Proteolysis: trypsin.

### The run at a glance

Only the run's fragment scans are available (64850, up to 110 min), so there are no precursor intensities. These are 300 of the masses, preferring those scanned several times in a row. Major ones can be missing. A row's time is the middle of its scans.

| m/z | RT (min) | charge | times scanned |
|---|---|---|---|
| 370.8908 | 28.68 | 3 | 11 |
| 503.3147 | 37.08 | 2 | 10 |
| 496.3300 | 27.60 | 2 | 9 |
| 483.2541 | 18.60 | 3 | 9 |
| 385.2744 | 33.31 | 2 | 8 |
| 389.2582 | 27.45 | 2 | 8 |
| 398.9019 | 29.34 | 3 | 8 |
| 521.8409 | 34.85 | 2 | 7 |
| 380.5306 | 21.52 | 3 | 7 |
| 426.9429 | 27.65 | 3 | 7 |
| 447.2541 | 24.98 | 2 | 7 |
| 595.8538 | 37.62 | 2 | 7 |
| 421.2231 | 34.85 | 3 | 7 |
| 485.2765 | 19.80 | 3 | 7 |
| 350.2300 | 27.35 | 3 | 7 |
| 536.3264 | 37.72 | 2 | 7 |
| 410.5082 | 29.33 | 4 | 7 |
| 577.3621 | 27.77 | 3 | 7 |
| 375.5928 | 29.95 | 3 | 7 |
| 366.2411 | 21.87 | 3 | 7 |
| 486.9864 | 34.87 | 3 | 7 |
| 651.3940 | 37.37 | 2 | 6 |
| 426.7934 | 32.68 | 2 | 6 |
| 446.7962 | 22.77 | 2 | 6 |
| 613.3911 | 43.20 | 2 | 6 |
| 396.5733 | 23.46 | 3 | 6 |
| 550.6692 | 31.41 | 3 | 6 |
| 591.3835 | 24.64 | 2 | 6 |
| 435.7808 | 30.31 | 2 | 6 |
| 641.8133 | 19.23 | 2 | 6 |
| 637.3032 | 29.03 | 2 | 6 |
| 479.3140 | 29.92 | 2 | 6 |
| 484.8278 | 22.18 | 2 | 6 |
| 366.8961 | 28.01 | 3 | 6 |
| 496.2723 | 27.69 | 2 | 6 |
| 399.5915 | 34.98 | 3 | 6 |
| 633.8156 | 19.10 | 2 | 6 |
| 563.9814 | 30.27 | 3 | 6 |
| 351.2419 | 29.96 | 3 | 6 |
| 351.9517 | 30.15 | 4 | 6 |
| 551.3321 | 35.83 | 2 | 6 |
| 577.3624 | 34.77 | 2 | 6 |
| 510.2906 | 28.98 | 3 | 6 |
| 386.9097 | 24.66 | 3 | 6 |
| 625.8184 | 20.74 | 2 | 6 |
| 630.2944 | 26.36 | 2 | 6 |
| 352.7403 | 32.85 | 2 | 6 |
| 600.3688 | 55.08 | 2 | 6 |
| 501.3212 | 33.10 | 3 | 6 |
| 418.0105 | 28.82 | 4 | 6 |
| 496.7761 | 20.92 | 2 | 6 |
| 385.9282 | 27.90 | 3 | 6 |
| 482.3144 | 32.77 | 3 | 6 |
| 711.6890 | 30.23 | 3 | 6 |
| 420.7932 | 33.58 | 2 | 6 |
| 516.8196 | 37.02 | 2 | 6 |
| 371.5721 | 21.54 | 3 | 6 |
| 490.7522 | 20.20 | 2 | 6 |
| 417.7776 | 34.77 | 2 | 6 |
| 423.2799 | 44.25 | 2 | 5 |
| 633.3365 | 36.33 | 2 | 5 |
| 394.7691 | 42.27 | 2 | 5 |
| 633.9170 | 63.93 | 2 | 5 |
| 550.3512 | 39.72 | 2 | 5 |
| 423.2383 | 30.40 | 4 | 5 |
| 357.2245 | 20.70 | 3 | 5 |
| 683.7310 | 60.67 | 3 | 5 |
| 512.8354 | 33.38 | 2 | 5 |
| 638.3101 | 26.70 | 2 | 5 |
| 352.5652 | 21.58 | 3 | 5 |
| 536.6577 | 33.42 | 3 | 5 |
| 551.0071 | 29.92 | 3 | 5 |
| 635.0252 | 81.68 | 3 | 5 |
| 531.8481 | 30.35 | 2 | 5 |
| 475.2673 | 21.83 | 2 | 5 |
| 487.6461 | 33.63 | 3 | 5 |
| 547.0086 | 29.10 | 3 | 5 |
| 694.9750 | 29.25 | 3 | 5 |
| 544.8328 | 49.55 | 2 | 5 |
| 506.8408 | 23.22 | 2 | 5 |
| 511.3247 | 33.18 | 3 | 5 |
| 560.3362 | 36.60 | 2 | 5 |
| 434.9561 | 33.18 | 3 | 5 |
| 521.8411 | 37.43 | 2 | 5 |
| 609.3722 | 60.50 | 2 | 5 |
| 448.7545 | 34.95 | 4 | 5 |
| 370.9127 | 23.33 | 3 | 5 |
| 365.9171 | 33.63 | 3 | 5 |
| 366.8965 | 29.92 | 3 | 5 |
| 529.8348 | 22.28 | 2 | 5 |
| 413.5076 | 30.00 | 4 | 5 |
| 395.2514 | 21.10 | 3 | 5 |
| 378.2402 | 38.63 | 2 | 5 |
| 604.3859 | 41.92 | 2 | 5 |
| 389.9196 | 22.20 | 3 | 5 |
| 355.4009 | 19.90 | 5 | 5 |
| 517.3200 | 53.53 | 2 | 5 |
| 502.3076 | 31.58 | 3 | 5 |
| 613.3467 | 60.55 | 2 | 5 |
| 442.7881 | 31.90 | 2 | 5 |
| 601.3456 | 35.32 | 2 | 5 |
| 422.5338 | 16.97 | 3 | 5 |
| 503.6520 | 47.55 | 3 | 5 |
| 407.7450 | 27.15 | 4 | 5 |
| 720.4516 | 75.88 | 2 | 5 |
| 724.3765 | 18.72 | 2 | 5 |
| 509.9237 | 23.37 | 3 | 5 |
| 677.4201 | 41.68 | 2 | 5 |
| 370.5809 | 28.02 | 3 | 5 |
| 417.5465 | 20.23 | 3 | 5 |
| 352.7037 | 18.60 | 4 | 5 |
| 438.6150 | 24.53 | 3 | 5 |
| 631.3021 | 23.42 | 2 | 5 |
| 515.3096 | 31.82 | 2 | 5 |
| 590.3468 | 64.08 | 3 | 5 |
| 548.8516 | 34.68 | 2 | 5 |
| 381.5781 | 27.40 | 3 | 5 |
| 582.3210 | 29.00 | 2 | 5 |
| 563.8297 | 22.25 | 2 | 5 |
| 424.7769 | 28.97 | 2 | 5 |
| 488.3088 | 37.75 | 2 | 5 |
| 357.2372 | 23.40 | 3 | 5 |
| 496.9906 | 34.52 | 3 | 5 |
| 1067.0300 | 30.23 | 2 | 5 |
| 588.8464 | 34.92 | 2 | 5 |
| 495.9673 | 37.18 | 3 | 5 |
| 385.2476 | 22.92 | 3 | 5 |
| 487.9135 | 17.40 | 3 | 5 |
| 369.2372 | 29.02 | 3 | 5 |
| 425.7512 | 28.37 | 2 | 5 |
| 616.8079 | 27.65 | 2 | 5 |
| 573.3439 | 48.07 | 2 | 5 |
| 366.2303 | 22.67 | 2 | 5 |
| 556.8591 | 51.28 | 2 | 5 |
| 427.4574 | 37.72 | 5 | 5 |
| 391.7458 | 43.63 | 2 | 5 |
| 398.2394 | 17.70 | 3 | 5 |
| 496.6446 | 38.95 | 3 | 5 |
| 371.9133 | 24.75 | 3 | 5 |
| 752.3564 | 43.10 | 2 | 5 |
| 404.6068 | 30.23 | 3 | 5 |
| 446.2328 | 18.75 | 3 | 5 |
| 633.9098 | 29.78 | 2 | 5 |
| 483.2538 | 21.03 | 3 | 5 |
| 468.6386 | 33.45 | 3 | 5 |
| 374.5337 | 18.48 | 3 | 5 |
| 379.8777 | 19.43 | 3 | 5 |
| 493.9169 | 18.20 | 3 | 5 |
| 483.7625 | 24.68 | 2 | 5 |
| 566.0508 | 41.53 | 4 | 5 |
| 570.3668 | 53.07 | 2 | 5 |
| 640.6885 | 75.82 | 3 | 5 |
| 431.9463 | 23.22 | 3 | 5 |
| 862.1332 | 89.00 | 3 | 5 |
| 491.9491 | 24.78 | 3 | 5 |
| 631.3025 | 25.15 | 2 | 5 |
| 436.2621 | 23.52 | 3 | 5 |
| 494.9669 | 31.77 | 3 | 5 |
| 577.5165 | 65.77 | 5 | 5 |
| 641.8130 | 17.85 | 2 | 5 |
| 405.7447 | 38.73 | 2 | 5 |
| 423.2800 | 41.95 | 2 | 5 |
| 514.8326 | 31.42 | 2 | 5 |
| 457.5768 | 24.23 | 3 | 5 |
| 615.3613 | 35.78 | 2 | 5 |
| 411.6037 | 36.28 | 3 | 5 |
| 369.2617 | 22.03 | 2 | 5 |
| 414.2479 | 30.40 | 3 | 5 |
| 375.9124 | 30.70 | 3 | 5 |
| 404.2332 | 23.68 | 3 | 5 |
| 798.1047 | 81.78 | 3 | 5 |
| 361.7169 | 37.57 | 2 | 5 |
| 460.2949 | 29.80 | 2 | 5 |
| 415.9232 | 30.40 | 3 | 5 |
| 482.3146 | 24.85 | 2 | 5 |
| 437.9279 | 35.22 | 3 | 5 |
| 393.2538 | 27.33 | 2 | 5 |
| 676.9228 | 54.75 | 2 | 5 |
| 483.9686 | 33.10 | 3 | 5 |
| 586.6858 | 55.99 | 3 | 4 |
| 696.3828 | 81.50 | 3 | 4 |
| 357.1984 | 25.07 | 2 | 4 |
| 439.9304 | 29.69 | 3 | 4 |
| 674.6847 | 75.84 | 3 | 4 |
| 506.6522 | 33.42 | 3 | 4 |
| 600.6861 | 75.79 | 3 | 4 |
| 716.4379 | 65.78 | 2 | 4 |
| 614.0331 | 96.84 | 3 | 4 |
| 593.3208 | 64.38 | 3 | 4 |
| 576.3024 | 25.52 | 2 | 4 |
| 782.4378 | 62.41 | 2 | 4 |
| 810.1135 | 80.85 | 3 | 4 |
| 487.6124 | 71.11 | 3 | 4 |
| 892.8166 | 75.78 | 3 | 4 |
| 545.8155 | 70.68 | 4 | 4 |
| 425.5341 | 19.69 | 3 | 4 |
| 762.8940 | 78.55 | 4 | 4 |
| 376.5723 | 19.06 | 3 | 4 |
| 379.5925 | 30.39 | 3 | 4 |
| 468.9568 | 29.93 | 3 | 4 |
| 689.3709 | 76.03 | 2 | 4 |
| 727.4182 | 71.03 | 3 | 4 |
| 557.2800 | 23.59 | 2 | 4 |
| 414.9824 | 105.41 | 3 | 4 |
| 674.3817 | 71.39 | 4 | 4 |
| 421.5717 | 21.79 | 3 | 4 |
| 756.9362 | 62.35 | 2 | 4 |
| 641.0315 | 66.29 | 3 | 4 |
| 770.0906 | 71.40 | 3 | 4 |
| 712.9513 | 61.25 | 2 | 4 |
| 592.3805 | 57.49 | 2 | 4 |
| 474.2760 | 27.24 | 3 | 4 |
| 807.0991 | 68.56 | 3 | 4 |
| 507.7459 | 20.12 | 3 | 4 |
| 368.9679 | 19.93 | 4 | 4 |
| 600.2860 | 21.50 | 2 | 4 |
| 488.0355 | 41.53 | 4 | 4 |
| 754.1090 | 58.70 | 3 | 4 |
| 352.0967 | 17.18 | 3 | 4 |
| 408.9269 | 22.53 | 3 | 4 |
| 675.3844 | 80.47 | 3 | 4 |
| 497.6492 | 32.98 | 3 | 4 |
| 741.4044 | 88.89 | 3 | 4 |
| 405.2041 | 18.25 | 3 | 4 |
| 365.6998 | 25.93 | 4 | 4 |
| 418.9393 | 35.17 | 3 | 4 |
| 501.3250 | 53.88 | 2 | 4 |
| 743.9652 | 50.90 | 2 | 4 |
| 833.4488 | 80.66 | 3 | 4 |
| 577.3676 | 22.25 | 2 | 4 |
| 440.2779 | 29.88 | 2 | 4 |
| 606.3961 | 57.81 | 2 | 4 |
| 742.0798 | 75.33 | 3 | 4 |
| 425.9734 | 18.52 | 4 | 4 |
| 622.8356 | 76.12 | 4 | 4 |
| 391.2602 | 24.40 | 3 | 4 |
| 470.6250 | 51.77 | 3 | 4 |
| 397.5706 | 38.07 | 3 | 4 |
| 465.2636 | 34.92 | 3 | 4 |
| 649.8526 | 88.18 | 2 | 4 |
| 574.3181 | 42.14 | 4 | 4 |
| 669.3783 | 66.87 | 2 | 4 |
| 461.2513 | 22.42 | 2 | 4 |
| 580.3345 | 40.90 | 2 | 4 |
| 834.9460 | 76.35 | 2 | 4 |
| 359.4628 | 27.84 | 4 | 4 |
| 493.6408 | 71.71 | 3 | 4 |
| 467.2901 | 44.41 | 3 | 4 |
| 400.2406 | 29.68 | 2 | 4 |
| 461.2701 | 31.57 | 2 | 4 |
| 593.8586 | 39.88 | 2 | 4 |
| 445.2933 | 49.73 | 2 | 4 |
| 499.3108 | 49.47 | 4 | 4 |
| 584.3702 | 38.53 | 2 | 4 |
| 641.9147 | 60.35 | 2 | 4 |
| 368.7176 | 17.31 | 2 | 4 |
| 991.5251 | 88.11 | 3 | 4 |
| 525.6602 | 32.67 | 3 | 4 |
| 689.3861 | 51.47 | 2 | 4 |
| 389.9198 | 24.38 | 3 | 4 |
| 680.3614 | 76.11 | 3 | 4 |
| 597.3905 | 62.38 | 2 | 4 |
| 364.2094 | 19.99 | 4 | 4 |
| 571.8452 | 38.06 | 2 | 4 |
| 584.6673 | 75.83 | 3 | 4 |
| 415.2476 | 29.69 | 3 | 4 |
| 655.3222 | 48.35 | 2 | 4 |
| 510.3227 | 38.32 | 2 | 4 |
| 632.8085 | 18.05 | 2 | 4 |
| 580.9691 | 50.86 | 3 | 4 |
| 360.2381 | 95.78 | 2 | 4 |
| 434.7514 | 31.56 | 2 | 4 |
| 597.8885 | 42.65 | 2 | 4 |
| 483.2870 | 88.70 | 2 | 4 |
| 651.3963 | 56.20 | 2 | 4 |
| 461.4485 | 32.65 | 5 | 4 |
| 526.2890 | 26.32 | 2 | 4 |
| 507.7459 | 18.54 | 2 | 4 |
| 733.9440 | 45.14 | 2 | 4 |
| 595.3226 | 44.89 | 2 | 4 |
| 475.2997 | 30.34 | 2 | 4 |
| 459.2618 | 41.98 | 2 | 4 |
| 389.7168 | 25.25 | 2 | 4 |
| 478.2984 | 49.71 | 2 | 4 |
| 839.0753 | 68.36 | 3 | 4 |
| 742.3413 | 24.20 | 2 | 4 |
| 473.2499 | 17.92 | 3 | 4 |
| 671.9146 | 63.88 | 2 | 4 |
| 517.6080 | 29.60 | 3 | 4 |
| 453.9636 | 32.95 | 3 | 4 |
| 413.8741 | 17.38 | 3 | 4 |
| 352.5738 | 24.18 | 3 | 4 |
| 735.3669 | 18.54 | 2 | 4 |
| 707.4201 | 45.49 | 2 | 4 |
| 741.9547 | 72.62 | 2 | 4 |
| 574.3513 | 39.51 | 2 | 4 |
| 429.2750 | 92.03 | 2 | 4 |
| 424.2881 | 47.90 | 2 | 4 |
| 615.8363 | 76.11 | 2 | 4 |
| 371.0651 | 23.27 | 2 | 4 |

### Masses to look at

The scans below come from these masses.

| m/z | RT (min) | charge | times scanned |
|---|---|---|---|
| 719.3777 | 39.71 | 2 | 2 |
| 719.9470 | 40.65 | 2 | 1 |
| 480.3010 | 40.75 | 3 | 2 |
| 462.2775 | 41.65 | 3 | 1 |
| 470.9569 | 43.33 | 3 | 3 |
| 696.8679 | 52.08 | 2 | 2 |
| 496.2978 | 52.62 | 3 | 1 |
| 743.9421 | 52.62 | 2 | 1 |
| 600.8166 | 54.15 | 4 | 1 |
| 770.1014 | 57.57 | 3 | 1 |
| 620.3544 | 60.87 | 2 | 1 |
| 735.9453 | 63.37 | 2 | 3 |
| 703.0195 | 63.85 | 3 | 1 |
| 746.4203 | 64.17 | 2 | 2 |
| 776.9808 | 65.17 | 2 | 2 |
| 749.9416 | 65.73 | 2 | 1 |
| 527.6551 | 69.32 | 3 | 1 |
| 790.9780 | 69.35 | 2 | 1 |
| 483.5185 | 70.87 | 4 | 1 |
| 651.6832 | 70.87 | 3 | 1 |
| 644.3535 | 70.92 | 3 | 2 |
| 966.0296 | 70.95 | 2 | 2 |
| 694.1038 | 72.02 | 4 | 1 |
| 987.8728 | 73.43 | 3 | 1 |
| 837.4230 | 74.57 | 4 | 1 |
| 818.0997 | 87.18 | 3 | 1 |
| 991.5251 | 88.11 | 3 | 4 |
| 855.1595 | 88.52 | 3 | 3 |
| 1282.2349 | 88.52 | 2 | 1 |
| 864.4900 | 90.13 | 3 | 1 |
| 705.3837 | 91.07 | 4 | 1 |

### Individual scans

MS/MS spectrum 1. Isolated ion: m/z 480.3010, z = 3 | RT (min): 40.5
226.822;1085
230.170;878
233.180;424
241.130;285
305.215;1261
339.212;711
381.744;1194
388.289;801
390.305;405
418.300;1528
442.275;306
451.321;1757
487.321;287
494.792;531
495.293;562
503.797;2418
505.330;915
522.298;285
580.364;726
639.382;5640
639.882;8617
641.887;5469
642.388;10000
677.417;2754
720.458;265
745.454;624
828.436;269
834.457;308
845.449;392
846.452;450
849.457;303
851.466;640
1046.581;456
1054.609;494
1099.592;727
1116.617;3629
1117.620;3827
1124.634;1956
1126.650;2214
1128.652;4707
Match: (tmtpro)-LSTRPEK(tmtpro)
Match probability: 99%
Next best: none
Ions assigned:
451.321,y1+
580.364,y2+
677.417,y3+
339.212,y3++
418.300,b1+
505.330,b2+
381.744,b4++
494.792,b6++
487.321,b2-H2O+
745.454,b4-NH3+
390.305,a1+
305.215,cleaved tag
495.293,b6++ M+1

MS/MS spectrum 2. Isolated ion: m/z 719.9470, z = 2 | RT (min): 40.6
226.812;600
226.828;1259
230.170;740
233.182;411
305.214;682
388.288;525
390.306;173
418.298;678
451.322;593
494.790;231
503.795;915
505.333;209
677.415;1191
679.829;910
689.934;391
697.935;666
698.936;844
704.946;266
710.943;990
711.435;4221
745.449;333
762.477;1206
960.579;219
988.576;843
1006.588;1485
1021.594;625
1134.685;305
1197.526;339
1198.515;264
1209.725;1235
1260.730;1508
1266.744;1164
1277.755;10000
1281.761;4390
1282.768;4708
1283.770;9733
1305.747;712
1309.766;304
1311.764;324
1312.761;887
The same neutral mass as scan 1, at another charge and at about the same time. Recurring here: scan 1's b1+, b2+, b6++, y1+ and y3+.
Match: (tmtpro)-LSTRPEK(tmtpro)
Match probability: 90%
Next best: none
Ions assigned:
451.322,y1+
677.415,y3+
1021.594,y6+
418.298,b1+
505.333,b2+
762.477,b4+
988.576,b6+
494.790,b6++
745.449,b4-NH3+
390.306,a1+
960.579,a6+
710.943,prec-H2O++
711.435,prec-NH3++
305.214,cleaved tag

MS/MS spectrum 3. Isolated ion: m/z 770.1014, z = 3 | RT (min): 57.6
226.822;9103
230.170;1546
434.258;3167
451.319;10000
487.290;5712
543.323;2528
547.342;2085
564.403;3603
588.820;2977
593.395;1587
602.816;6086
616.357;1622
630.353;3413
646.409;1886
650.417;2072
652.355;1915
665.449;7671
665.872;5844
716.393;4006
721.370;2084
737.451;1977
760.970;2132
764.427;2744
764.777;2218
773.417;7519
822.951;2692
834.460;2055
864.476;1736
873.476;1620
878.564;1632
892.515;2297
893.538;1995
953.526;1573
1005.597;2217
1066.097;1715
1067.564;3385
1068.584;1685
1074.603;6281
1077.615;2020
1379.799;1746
Match: (tmtpro)-GYVLTN(deam)NHVINQAQK(tmtpro)
Match probability: 95%
Next best: none
Ions assigned:
451.319,y1+
650.417,y3+
892.515,y5+
1005.597,y6+
737.451,b4+
953.526,b6+
1067.564,b7+
602.816,b8++
652.355,b9++
834.460,y12-NH3++
764.427,prec-NH3+++

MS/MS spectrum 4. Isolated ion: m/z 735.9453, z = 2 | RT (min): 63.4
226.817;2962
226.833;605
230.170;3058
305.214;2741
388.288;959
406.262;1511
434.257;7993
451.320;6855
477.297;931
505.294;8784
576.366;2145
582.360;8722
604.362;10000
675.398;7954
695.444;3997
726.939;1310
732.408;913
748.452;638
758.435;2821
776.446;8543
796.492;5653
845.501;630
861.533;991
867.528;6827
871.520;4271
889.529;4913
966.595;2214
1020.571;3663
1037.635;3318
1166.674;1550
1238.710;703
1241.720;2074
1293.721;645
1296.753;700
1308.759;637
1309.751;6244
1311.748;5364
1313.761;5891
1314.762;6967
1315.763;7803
Match: (tmtpro)-EAVATIMK(tmtpro)
Match probability: 99%
Next best: none
Ions assigned:
451.320,y1+
582.360,y2+
695.444,y3+
796.492,y4+
867.528,y5+
966.595,y6+
1037.635,y7+
434.257,b1+
505.294,b2+
604.362,b3+
675.398,b4+
776.446,b5+
889.529,b6+
1020.571,b7+
758.435,b5-H2O+
871.520,b6-H2O+
406.262,a1+
477.297,a2+
576.366,a3+
748.452,a5+
861.533,a6+
726.939,prec-H2O++
305.214,cleaved tag

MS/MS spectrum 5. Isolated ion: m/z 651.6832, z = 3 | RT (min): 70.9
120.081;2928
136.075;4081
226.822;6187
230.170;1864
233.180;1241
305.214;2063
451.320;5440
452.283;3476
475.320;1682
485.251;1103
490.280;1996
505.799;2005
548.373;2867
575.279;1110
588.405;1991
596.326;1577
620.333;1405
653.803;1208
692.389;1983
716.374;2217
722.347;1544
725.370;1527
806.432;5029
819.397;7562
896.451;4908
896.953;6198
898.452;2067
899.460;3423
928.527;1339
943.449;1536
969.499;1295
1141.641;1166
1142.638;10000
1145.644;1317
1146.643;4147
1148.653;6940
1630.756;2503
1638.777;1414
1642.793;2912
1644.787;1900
Match: unknown

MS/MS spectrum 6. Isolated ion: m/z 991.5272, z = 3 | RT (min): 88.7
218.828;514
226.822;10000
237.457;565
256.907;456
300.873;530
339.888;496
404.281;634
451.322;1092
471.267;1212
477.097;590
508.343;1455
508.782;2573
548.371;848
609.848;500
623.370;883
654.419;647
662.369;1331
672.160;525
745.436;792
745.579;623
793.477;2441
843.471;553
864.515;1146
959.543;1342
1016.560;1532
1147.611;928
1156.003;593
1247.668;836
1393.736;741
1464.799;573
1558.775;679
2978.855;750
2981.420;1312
Match: (tmtpro)-VEEPTVGMVFSVNNGPFAGLDGK(tmtpro)
Match probability: 99%
Next best: none
Ions assigned:
451.322,y1+
508.343,y2+
623.370,y3+
793.477,y5+
864.515,y6+
404.281,b1+
662.369,b3+
959.543,b6+
1016.560,b7+
1147.611,b8+
1393.736,b10+

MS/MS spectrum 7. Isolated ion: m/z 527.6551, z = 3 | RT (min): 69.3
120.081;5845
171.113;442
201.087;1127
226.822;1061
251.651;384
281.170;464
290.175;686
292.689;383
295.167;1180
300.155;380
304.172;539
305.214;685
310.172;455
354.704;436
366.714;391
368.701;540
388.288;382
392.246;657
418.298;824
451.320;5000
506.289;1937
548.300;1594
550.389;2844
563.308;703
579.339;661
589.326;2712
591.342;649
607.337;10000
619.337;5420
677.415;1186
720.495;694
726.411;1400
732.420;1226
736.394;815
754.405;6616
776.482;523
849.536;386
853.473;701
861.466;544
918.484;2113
Match: (tmtpro)-S(fo)QAIEGLVK(tmtpro)
Match probability: 45%
Next best: none
Ions assigned:
451.320,y1+
550.389,y2+
720.495,y4+
849.536,y5+
548.300,b2+
619.337,b3+
732.420,b4+
861.466,b5+
918.484,b6+
392.246,a1+
591.342,a3+
300.155,internal IEG
305.214,cleaved tag

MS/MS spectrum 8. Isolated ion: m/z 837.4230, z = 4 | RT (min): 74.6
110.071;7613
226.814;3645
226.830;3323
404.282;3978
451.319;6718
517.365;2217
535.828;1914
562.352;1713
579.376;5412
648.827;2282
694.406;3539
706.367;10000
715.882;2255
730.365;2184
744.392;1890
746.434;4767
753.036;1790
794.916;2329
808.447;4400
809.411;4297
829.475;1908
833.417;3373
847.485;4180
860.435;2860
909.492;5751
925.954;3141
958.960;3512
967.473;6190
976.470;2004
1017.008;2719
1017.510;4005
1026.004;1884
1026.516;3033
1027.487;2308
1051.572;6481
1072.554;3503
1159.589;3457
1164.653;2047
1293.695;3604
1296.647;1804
Match: (tmtpro)-VLNDTFGIEHGTMMTVHSYTNDQK(tmtpro)
Match probability: 98%
Next best: none
Ions assigned:
451.319,y1+
579.376,y2+
694.406,y3+
808.447,y4+
909.492,y5+
1072.554,y6+
1159.589,y7+
1296.647,y8+
648.827,y8++
958.960,y14++
1027.487,y15++
404.282,b1+
517.365,b2+
746.434,b4+
847.485,b5+
1051.572,b7+
1164.653,b8+
1293.695,b9+
715.882,b10++
744.392,b11++
794.916,b12++
860.435,b13++
925.954,b14++
1026.004,b16++
562.352,y2-NH3+
829.475,b5-H2O+
967.473,b15-H2O++
1017.008,b16-H2O++
1017.510,b16-NH3++
110.071,H immonium

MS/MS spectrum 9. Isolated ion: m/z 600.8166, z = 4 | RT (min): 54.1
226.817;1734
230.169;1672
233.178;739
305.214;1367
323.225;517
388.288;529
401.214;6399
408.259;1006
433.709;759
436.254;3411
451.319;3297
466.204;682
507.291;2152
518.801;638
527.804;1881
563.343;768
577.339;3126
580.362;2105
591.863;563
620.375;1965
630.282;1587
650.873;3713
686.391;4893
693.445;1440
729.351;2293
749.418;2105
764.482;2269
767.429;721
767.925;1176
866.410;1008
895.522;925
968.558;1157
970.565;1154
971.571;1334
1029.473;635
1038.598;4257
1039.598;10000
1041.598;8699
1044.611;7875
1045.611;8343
Match: unidentified

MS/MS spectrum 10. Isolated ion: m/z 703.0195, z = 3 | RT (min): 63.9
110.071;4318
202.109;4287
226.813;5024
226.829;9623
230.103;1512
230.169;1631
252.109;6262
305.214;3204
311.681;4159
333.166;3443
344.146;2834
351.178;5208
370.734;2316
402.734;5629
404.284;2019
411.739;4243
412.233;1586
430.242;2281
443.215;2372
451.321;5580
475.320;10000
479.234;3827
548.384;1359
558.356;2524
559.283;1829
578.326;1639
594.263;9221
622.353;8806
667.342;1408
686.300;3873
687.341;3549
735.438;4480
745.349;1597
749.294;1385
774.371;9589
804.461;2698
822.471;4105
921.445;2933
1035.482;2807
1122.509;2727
Match: (tmtpro)-VAM(ox)LSYSNFSGAEGTPR
Match probability: 99%
Next best: none
Ions assigned:
430.242,y4+
559.283,y5+
687.341,y7+
774.371,y8+
921.445,y9+
1035.482,y10+
1122.509,y11+
404.284,b1+
475.320,b2+
622.353,b3+
735.438,b4+
822.471,b5+
412.233,y4-H2O+
558.356,b3-CH4SO+
804.461,b5-H2O+
305.214,cleaved tag

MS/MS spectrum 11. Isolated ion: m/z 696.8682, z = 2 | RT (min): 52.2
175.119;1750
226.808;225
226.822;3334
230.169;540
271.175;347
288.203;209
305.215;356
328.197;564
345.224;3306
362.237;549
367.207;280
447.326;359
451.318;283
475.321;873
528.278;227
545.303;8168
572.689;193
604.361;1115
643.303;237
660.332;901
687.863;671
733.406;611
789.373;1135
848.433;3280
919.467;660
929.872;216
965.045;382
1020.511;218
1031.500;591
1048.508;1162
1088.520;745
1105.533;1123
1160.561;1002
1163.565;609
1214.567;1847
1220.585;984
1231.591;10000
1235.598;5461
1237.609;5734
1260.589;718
Match: (tmtpro)-GLEEDAEGLR
Match probability: 99%
Next best: none
Ions assigned:
175.119,y1+
288.203,y2+
345.224,y3+
545.303,y5+
660.332,y6+
789.373,y7+
1031.500,y9+
362.237,b1+
475.321,b2+
604.361,b3+
733.406,b4+
848.433,b5+
919.467,b6+
1048.508,b7+
1105.533,b8+
271.175,y2-NH3+
328.197,y3-NH3+
528.278,y5-NH3+
643.303,y6-NH3+
447.326,a2+
1020.511,a7+
687.863,prec-H2O++
305.215,cleaved tag

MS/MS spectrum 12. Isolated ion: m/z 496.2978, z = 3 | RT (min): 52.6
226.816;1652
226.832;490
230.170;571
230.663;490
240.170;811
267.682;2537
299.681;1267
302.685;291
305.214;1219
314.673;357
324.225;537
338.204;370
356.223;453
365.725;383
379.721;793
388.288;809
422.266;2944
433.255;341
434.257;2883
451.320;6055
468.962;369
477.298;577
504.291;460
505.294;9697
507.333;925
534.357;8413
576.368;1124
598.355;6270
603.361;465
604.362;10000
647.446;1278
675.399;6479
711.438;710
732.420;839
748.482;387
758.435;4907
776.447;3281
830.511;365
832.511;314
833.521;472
Against scan 4, the neutral mass is about 16.00 Da heavier. Shared peaks include scan 4's b1+, b2+, b3+, b4+, b5+ and y1+. Shifted by that mass: scan 4's y2+ to 598.355, y3+ to 711.438.
Match: (tmtpro)-EAVATIM(ox)K(tmtpro)
Match probability: 99%
Next best: none
Ions assigned:
451.320,y1+
598.355,y2+
299.681,y2++
711.438,y3+
356.223,y3++
434.257,b1+
505.294,b2+
604.362,b3+
675.399,b4+
776.447,b5+
534.357,y2-CH4SO+
267.682,y2-CH4SO++
324.225,y3-CH4SO++
433.255,y5-H2O++
758.435,b5-H2O+
477.298,a2+
576.368,a3+
305.214,cleaved tag

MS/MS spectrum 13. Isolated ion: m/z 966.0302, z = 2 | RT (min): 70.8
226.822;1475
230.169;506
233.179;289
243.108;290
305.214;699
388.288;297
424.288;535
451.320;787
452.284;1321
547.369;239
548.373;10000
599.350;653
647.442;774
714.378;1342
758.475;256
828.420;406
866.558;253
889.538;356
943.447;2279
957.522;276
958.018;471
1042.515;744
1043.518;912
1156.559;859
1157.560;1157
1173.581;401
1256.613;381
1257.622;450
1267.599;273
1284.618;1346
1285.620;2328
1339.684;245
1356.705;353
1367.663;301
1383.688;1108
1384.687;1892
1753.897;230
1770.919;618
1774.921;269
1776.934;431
Match: (tmtpro)-FFDNDVNQVPK(tmtpro)
Match probability: 99%
Next best: none
Ions assigned:
451.320,y1+
548.373,y2+
647.442,y3+
889.538,y5+
452.284,b1+
599.350,b2+
714.378,b3+
828.420,b4+
943.447,b5+
1042.515,b6+
1156.559,b7+
1284.618,b8+
1383.688,b9+
758.475,y4-NH3+
1267.599,b8-NH3+
424.288,a1+
957.522,prec-NH3++
243.108,internal NQ
305.214,cleaved tag
958.018,prec-NH3++ M+1
1043.518,b6+ M+1
1157.560,b7+ M+1

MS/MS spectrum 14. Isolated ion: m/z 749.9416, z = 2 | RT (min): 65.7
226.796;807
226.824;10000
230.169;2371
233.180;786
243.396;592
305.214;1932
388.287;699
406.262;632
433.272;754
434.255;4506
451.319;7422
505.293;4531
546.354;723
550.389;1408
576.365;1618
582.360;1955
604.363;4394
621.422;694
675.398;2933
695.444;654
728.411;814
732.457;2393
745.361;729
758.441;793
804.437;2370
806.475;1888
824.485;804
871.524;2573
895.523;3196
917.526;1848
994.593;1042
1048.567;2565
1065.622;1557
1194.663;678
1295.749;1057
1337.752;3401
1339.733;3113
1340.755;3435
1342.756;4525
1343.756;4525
Against scan 4, the neutral mass is about 27.99 Da heavier. Shared peaks include scan 4's b1+, b2+, b3+, b4+, y1+, y2+ and y3+. Moved by the same mass: that scan's b5+ to 804.437, b6+ to 917.526, b7+ to 1048.567, y4+ to 824.485, y5+ to 895.523.
Match: (tmtpro)-EAVAT(fo)IMK(tmtpro)
Match probability: 90%
Next best: none
Ions assigned:
451.319,y1+
582.360,y2+
695.444,y3+
824.485,y4+
895.523,y5+
994.593,y6+
1065.622,y7+
434.255,b1+
505.293,b2+
604.363,b3+
675.398,b4+
804.437,b5+
917.526,b6+
1048.567,b7+
806.475,y4-H2O+
406.262,a1+
576.365,a3+
305.214,cleaved tag

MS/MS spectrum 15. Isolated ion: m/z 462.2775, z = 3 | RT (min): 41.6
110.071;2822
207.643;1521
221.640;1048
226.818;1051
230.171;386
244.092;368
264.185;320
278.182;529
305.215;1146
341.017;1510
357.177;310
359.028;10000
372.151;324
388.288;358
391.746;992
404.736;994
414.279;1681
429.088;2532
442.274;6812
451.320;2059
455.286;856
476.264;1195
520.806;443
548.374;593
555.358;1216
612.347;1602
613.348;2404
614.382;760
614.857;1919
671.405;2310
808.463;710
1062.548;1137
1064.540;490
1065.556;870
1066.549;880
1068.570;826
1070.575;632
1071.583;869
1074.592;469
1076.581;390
Match: no peptide assigned

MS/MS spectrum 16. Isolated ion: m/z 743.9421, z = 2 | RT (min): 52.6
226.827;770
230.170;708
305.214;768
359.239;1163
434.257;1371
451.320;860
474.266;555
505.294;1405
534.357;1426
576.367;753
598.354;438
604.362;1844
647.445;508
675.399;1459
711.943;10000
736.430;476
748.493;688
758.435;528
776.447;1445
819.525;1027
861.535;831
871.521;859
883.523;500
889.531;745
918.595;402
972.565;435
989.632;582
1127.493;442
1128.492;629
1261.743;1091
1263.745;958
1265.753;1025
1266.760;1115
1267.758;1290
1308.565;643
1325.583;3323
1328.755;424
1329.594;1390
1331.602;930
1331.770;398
Same neutral mass as scan 12, in a different charge state and at about the same time. Shared peaks include that scan's b1+, b2+, b3+, b4+, b5+, y1+ and y2+.
Match: (tmtpro)-EAVATIM(ox)K(tmtpro)
Match probability: 99%
Next best: none
Ions assigned:
451.320,y1+
598.354,y2+
883.523,y5+
434.257,b1+
505.294,b2+
604.362,b3+
675.399,b4+
776.447,b5+
889.531,b6+
534.357,y2-CH4SO+
647.445,y3-CH4SO+
748.493,y4-CH4SO+
819.525,y5-CH4SO+
918.595,y6-CH4SO+
989.632,y7-CH4SO+
758.435,b5-H2O+
871.521,b6-H2O+
972.565,b7-CH4SO+
576.367,a3+
861.535,a6+
711.943,prec-CH4SO++
305.214,cleaved tag

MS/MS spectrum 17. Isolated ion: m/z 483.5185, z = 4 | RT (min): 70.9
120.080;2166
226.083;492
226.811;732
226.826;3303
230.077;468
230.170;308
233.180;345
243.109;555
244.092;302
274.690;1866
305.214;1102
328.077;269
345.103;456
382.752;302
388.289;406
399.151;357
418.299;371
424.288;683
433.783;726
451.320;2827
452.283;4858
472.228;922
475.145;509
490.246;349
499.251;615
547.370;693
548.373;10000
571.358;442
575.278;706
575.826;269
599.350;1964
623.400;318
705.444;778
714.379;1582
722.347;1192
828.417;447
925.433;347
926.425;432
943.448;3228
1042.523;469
Same neutral mass as scan 13, in a different charge state and at about the same time. Recurring here: scan 13's b1+, b2+, b3+, b4+, b5+, b6+, y1+ and y2+.
Match: (tmtpro)-FFDNDVNQVPK(tmtpro)
Match probability: 99%
Next best: none
Ions assigned:
451.320,y1+
548.373,y2+
274.690,y2++
452.283,b1+
599.350,b2+
714.379,b3+
828.417,b4+
943.448,b5+
1042.523,b6+
925.433,b5-H2O+
926.425,b5-NH3+
424.288,a1+
571.358,a2+
230.077,internal DN
243.109,internal NQ
345.103,internal DND
120.080,F immonium
305.214,cleaved tag

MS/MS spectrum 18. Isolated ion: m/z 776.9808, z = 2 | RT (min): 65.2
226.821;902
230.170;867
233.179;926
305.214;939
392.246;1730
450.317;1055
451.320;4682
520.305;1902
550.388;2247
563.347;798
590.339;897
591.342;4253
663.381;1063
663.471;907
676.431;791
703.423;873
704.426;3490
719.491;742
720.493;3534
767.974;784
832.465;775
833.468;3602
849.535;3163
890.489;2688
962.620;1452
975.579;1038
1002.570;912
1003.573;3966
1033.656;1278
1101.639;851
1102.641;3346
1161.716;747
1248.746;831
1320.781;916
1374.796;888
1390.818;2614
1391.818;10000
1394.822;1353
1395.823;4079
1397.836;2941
Match: (tmtpro)-SQAIEGLVK(tmtpro)
Match probability: 99%
Next best: none
Ions assigned:
451.320,y1+
550.388,y2+
663.471,y3+
720.493,y4+
849.535,y5+
962.620,y6+
1033.656,y7+
1161.716,y8+
392.246,b1+
520.305,b2+
591.342,b3+
704.426,b4+
833.468,b5+
890.489,b6+
1003.573,b7+
1102.641,b8+
563.347,a3+
676.431,a4+
975.579,a7+
767.974,prec-H2O++
305.214,cleaved tag

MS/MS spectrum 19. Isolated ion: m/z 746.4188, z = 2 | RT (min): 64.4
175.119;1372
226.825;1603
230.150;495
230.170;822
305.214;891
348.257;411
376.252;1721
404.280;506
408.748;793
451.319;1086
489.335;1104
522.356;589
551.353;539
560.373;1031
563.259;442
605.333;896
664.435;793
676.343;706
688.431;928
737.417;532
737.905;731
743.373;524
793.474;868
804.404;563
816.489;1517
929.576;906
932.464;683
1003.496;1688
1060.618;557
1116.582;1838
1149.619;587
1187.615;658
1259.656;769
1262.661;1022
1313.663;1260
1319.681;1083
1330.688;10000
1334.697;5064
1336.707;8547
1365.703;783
Match: (tmtpro)-ALAQQLMQER
Match probability: 99%
Next best: none
Ions assigned:
175.119,y1+
563.259,y4+
676.343,y5+
804.404,y6+
932.464,y7+
1003.496,y8+
1116.582,y9+
376.252,b1+
489.335,b2+
560.373,b3+
688.431,b4+
816.489,b5+
929.576,b6+
1060.618,b7+
348.257,a1+
737.417,prec-H2O++
737.905,prec-NH3++
305.214,cleaved tag

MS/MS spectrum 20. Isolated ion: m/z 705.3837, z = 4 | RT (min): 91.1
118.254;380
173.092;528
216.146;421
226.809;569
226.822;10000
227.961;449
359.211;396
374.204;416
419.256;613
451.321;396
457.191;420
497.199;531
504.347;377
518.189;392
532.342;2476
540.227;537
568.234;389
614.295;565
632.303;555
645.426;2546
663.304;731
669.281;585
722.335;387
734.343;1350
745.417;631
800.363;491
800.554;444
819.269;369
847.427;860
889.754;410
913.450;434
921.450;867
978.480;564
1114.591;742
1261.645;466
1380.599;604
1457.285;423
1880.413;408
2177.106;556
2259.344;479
Match: (tmtpro)-NIIPTEETIEIFPGLLASTNEGR
Match probability: 90%
Next best: none
Ions assigned:
663.304,y6+
734.343,y7+
847.427,y8+
1114.591,y11+
1261.645,y12+
419.256,b1+
532.342,b2+
645.426,b3+
504.347,a2+
457.191,internal PTEE

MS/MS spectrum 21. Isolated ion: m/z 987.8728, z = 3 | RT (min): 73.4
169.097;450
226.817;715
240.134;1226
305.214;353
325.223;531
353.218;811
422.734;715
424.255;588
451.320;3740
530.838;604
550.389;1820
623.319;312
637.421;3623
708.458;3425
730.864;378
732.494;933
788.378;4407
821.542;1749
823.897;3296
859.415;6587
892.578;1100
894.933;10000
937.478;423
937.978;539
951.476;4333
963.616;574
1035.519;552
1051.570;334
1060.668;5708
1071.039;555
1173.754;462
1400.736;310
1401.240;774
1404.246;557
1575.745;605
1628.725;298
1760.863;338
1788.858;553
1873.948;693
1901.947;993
Match: (tmtpro)-GGGRPDMAQAGGTDAAALPAALASVK(tmtpro)
Match probability: 99%
Next best: none
Ions assigned:
451.320,y1+
550.389,y2+
637.421,y3+
708.458,y4+
821.542,y5+
892.578,y6+
963.616,y7+
1060.668,y8+
530.838,y8++
1173.754,y9+
422.734,b6++
623.319,b10++
730.864,b13++
1575.745,b14+
788.378,b14++
823.897,b15++
859.415,b16++
1788.858,b17+
894.933,b17++
1901.947,b18+
951.476,b18++
1035.519,b20++
1071.039,b21++
1760.863,a17+
1873.948,a18+
169.097,internal PA
240.134,internal PAA
353.218,internal AALP
424.255,internal PAALA
305.214,cleaved tag

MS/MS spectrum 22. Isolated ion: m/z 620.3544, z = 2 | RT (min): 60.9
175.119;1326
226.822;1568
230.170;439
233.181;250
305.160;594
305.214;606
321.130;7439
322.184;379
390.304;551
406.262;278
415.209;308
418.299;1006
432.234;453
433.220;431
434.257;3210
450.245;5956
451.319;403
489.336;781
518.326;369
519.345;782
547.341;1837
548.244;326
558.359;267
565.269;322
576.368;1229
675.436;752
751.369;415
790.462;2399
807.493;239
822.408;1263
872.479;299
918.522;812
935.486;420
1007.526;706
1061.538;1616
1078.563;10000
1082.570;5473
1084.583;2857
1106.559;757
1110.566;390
Match: (tmtpro)-LASVDQFR
Match probability: 99%
Next best: none
Ions assigned:
175.119,y1+
322.184,y2+
450.245,y3+
565.269,y4+
751.369,y6+
822.408,y7+
418.299,b1+
489.336,b2+
576.368,b3+
675.436,b4+
790.462,b5+
918.522,b6+
305.160,y2-NH3+
432.234,y3-H2O+
433.220,y3-NH3+
548.244,y4-NH3+
558.359,b3-H2O+
390.304,a1+
305.214,cleaved tag

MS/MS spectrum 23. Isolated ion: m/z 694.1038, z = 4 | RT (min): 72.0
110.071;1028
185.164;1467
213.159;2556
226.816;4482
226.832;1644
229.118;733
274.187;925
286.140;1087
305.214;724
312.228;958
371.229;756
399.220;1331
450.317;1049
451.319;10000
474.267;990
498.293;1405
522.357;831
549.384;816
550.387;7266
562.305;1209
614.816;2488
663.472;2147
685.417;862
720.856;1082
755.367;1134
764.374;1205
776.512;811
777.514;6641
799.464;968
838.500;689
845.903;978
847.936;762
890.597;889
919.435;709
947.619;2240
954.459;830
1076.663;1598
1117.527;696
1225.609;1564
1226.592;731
Match: (tmtpro)-FREGAFTDPDSYFHNYAK(tmtpro)
Match probability: 99%
Next best: none
Ions assigned:
451.319,y1+
522.357,y2+
685.417,y3+
799.464,y4+
614.816,b8++
720.856,b10++
764.374,b11++
845.903,b12++
919.435,b13++
755.367,b11-H2O++
110.071,H immonium
305.214,cleaved tag

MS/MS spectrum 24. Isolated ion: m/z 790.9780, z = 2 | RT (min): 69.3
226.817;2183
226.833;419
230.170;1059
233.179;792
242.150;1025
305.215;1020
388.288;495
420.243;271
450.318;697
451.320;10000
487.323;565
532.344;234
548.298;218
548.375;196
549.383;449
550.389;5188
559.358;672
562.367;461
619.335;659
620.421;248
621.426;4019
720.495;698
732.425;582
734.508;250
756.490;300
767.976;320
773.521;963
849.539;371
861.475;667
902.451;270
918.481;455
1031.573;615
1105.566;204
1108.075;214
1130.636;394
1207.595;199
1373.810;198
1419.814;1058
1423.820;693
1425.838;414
Relative to scan 18, the neutral mass is about 27.99 Da heavier. Shared peaks include scan 18's y1+, y2+, y4+ and y5+. Shifted by that mass: scan 18's b1+ to 420.243, b2+ to 548.298, b3+ to 619.335, b4+ to 732.425, b5+ to 861.475.
Match: (tmtpro)-S(fo)QAIEGLVK(tmtpro)
Match probability: 90%
Next best: none
Ions assigned:
451.320,y1+
550.389,y2+
720.495,y4+
849.539,y5+
420.243,b1+
548.298,b2+
619.335,b3+
732.425,b4+
861.475,b5+
918.481,b6+
1031.573,b7+
1130.636,b8+
305.215,cleaved tag

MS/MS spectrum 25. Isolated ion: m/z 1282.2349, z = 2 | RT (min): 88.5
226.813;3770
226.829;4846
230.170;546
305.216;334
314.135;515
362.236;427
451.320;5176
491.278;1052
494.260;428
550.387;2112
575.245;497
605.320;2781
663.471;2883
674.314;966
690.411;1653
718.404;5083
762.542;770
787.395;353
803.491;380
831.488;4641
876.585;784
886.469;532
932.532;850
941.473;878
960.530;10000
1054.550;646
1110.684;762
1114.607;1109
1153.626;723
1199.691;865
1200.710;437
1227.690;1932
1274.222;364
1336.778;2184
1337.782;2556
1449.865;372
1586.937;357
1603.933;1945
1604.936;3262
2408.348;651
Match: (tmtpro)-GENILEPGLPESFNVLVK(tmtpro)
Match probability: 99%
Next best: none
Ions assigned:
451.320,y1+
550.387,y2+
663.471,y3+
762.542,y4+
876.585,y5+
1110.684,y7+
1336.778,y9+
1449.865,y10+
1603.933,y12+
362.236,b1+
491.278,b2+
605.320,b3+
718.404,b4+
831.488,b5+
960.530,b6+
1114.607,b8+
1227.690,b9+
690.411,a4+
803.491,a5+
932.532,a6+
1199.691,a9+
314.135,internal PES
494.260,internal PGLPE
575.245,internal PESFN
674.314,internal PESFNV
305.216,cleaved tag
1337.782,y9+ M+1
1604.936,y12+ M+1

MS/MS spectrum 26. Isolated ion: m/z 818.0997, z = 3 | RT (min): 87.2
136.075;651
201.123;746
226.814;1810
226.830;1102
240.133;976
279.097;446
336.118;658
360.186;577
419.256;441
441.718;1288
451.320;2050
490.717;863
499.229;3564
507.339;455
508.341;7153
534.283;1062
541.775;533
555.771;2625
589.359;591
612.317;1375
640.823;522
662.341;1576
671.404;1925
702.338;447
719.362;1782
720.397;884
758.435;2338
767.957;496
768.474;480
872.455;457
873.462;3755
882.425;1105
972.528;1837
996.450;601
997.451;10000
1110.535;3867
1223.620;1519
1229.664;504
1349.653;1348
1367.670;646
Match: (tmtpro)-NDQGYDILGSLVDSYGK(tmtpro)
Match probability: 99%
Next best: none
Ions assigned:
451.320,y1+
508.341,y2+
671.404,y3+
758.435,y4+
873.462,y5+
972.528,y6+
1229.664,y9+
419.256,b1+
534.283,b2+
662.341,b3+
719.362,b4+
882.425,b5+
997.451,b6+
1110.535,b7+
1223.620,b8+
1367.670,b10+
702.338,b4-NH3+
1349.653,b10-H2O+
201.123,internal SL
279.097,internal YD
336.118,internal GYD
136.075,Y immonium

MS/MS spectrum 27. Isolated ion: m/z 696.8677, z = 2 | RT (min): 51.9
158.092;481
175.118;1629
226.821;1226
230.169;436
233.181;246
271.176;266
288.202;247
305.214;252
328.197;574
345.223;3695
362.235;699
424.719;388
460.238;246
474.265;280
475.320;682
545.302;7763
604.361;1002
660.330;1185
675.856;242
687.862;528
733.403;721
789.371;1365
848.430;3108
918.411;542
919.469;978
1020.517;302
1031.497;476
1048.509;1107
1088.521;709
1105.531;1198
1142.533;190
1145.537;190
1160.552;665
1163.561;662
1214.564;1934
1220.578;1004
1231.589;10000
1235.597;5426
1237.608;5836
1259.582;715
Same precursor as scan 11 and at about the same time. The peaks in common include that scan's b8+, y1+, y2+, y3+, y5+, y6+, y7+ and y9+.
Match: (tmtpro)-GLEEDAEGLR
Match probability: 99%
Next best: none
Ions assigned:
175.118,y1+
288.202,y2+
345.223,y3+
474.265,y4+
545.302,y5+
660.330,y6+
789.371,y7+
918.411,y8+
1031.497,y9+
362.235,b1+
475.320,b2+
604.361,b3+
733.403,b4+
848.430,b5+
919.469,b6+
1048.509,b7+
1105.531,b8+
158.092,y1-NH3+
271.176,y2-NH3+
328.197,y3-NH3+
1020.517,a7+
687.862,prec-H2O++
305.214,cleaved tag

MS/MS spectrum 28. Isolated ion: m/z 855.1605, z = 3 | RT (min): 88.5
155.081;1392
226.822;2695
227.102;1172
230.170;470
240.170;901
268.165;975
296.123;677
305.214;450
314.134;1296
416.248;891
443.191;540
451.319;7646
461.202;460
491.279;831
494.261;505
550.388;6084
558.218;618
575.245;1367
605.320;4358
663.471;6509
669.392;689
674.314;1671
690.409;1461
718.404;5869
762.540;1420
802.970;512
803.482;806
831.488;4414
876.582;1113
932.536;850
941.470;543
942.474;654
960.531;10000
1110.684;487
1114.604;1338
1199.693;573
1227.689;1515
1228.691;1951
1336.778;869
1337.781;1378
Same neutral mass as scan 25, at another charge and at about the same time. Shared peaks include scan 25's b9+, y1+, y2+, y3+, y4+, y5+, y7+ and y9+.
Match: (tmtpro)-GENILEPGLPESFNVLVK(tmtpro)
Match probability: 99%
Next best: none
Ions assigned:
451.319,y1+
550.388,y2+
663.471,y3+
762.540,y4+
876.582,y5+
1110.684,y7+
1336.778,y9+
491.279,b2+
605.320,b3+
718.404,b4+
831.488,b5+
960.531,b6+
1114.604,b8+
1227.689,b9+
690.409,a4+
932.536,a6+
1199.693,a9+
155.081,internal PG
227.102,internal EP
268.165,internal PGL
296.123,internal PES-H2O
314.134,internal PES
461.202,internal PESF
494.261,internal PGLPE
575.245,internal PESFN
674.314,internal PESFNV
305.214,cleaved tag
1228.691,b9+ M+1
1337.781,y9+ M+1

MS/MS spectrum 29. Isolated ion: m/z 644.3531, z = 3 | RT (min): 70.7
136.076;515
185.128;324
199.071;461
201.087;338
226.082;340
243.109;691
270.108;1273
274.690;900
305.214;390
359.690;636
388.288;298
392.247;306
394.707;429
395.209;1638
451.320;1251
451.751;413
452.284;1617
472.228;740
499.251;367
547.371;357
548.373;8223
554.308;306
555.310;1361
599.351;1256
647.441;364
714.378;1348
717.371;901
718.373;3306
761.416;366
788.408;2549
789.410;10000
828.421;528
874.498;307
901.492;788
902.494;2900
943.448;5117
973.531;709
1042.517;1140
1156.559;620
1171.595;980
The same neutral mass as scan 17, at another charge and at about the same time. Shared peaks include scan 17's b2+, b3+, b4+, b5+, b6+, y1+, y2+ and y2++.
Match: (tmtpro)-FFDNDVNQVPK(tmtpro)
Match probability: 99%
Next best: none
Ions assigned:
451.320,y1+
548.373,y2+
274.690,y2++
647.441,y3+
452.284,b1+
599.351,b2+
714.378,b3+
828.421,b4+
943.448,b5+
1042.517,b6+
1156.559,b7+
305.214,cleaved tag

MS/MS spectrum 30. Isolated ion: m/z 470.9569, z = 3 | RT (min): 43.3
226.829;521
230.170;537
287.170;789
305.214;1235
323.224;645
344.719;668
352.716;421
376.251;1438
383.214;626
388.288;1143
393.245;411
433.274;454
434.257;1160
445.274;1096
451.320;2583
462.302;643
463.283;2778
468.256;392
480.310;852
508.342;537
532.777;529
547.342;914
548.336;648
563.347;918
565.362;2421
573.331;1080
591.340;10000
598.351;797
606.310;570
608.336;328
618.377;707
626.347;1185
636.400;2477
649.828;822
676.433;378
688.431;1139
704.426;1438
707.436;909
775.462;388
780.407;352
Match: (tmtpro)-ASQIAANK(tmtpro)
Match probability: 99%
Next best: none
Ions assigned:
451.320,y1+
565.362,y2+
636.400,y3+
707.436,y4+
376.251,b1+
463.283,b2+
591.340,b3+
704.426,b4+
775.462,b5+
548.336,y2-NH3+
445.274,b2-H2O+
573.331,b3-H2O+
563.347,a3+
676.433,a4+
305.214,cleaved tag

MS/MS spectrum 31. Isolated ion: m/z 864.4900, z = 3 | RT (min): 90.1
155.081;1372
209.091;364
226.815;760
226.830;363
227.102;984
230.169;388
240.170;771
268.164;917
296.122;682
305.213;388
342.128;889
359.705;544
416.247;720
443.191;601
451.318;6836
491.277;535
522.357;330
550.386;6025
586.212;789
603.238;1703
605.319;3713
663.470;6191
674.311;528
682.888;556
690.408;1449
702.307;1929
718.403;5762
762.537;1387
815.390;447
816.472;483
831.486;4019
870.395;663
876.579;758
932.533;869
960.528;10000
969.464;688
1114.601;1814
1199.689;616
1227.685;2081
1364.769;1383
Relative to scan 28, the neutral mass is about 27.99 Da heavier. The peaks in common include scan 28's b6+, b8+, b9+, y1+, y2+, y3+, y4+ and y5+. Moved by the same mass: that scan's y9+ to 1364.769.
Match: (tmtpro)-GENILEPGLPES(fo)FNVLVK(tmtpro)
Match probability: 85%
Next best: none
Ions assigned:
451.318,y1+
550.386,y2+
663.470,y3+
762.537,y4+
876.579,y5+
1364.769,y9+
682.888,y9++
816.472,y12++
491.277,b2+
605.319,b3+
718.403,b4+
831.486,b5+
960.528,b6+
1114.601,b8+
1227.685,b9+
690.408,a4+
932.533,a6+
1199.689,a9+
155.081,internal PG
209.091,internal EP-H2O
227.102,internal EP
268.164,internal PGL
342.128,internal PES(fo)
603.238,internal PES(fo)FN
702.307,internal PES(fo)FNV
305.213,cleaved tag

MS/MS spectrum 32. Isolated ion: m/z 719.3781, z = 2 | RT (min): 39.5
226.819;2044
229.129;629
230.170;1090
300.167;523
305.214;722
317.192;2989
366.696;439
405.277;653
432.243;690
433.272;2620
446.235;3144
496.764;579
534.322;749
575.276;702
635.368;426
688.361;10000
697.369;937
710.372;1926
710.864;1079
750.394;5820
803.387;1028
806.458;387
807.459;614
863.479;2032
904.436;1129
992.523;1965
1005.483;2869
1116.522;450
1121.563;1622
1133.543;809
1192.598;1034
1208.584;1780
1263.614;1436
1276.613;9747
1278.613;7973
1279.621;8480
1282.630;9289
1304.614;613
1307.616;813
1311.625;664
Match: (tmtpro)-QTTDIEEAAR
Match probability: 99%
Next best: none
Ions assigned:
317.192,y3+
446.235,y4+
575.276,y5+
688.361,y6+
803.387,y7+
904.436,y8+
1005.483,y9+
433.272,b1+
534.322,b2+
635.368,b3+
750.394,b4+
863.479,b5+
992.523,b6+
1121.563,b7+
1192.598,b8+
229.129,y2-NH3+
300.167,y3-NH3+
405.277,a1+
710.372,prec-H2O++
710.864,prec-NH3++
305.214,cleaved tag

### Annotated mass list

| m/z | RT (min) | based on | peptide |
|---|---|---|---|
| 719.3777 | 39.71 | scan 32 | (tmtpro)-QTTDIEEAAR |
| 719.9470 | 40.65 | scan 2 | (tmtpro)-LSTRPEK(tmtpro) |
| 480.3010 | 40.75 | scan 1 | (tmtpro)-LSTRPEK(tmtpro) |
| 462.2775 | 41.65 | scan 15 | unassigned |
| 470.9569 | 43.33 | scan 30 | (tmtpro)-ASQIAANK(tmtpro) |
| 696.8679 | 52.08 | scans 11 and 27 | (tmtpro)-GLEEDAEGLR |
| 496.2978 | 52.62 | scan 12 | (tmtpro)-EAVATIM(ox)K(tmtpro) |
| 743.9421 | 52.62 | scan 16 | (tmtpro)-EAVATIM(ox)K(tmtpro) |
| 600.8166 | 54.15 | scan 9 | unassigned |
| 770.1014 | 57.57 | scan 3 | (tmtpro)-GYVLTN(deam)NHVINQAQK(tmtpro) |
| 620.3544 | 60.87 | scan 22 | (tmtpro)-LASVDQFR |
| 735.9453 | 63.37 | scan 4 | (tmtpro)-EAVATIMK(tmtpro) |
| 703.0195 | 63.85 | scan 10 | (tmtpro)-VAM(ox)LSYSNFSGAEGTPR |
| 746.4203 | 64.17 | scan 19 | (tmtpro)-ALAQQLMQER |
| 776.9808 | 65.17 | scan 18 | (tmtpro)-SQAIEGLVK(tmtpro) |
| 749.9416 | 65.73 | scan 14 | (tmtpro)-EAVAT(fo)IMK(tmtpro) |
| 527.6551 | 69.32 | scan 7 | (tmtpro)-S(fo)QAIEGLVK(tmtpro) (only a guess) |
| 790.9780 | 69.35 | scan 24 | (tmtpro)-S(fo)QAIEGLVK(tmtpro) |
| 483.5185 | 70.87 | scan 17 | (tmtpro)-FFDNDVNQVPK(tmtpro) |
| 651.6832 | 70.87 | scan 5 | unassigned |
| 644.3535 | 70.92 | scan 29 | (tmtpro)-FFDNDVNQVPK(tmtpro) |
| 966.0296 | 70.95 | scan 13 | (tmtpro)-FFDNDVNQVPK(tmtpro) |
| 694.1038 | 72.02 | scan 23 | (tmtpro)-FREGAFTDPDSYFHNYAK(tmtpro) |
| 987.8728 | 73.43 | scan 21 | (tmtpro)-GGGRPDMAQAGGTDAAALPAALASVK(tmtpro) |
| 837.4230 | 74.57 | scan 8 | (tmtpro)-VLNDTFGIEHGTMMTVHSYTNDQK(tmtpro) |
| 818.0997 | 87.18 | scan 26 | (tmtpro)-NDQGYDILGSLVDSYGK(tmtpro) |
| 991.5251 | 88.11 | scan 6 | (tmtpro)-VEEPTVGMVFSVNNGPFAGLDGK(tmtpro) |
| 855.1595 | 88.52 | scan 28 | (tmtpro)-GENILEPGLPESFNVLVK(tmtpro) |
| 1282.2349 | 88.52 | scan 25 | (tmtpro)-GENILEPGLPESFNVLVK(tmtpro) |
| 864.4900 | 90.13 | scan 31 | (tmtpro)-GENILEPGLPES(fo)FNVLVK(tmtpro) |
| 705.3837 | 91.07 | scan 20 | (tmtpro)-NIIPTEETIEIFPGLLASTNEGR |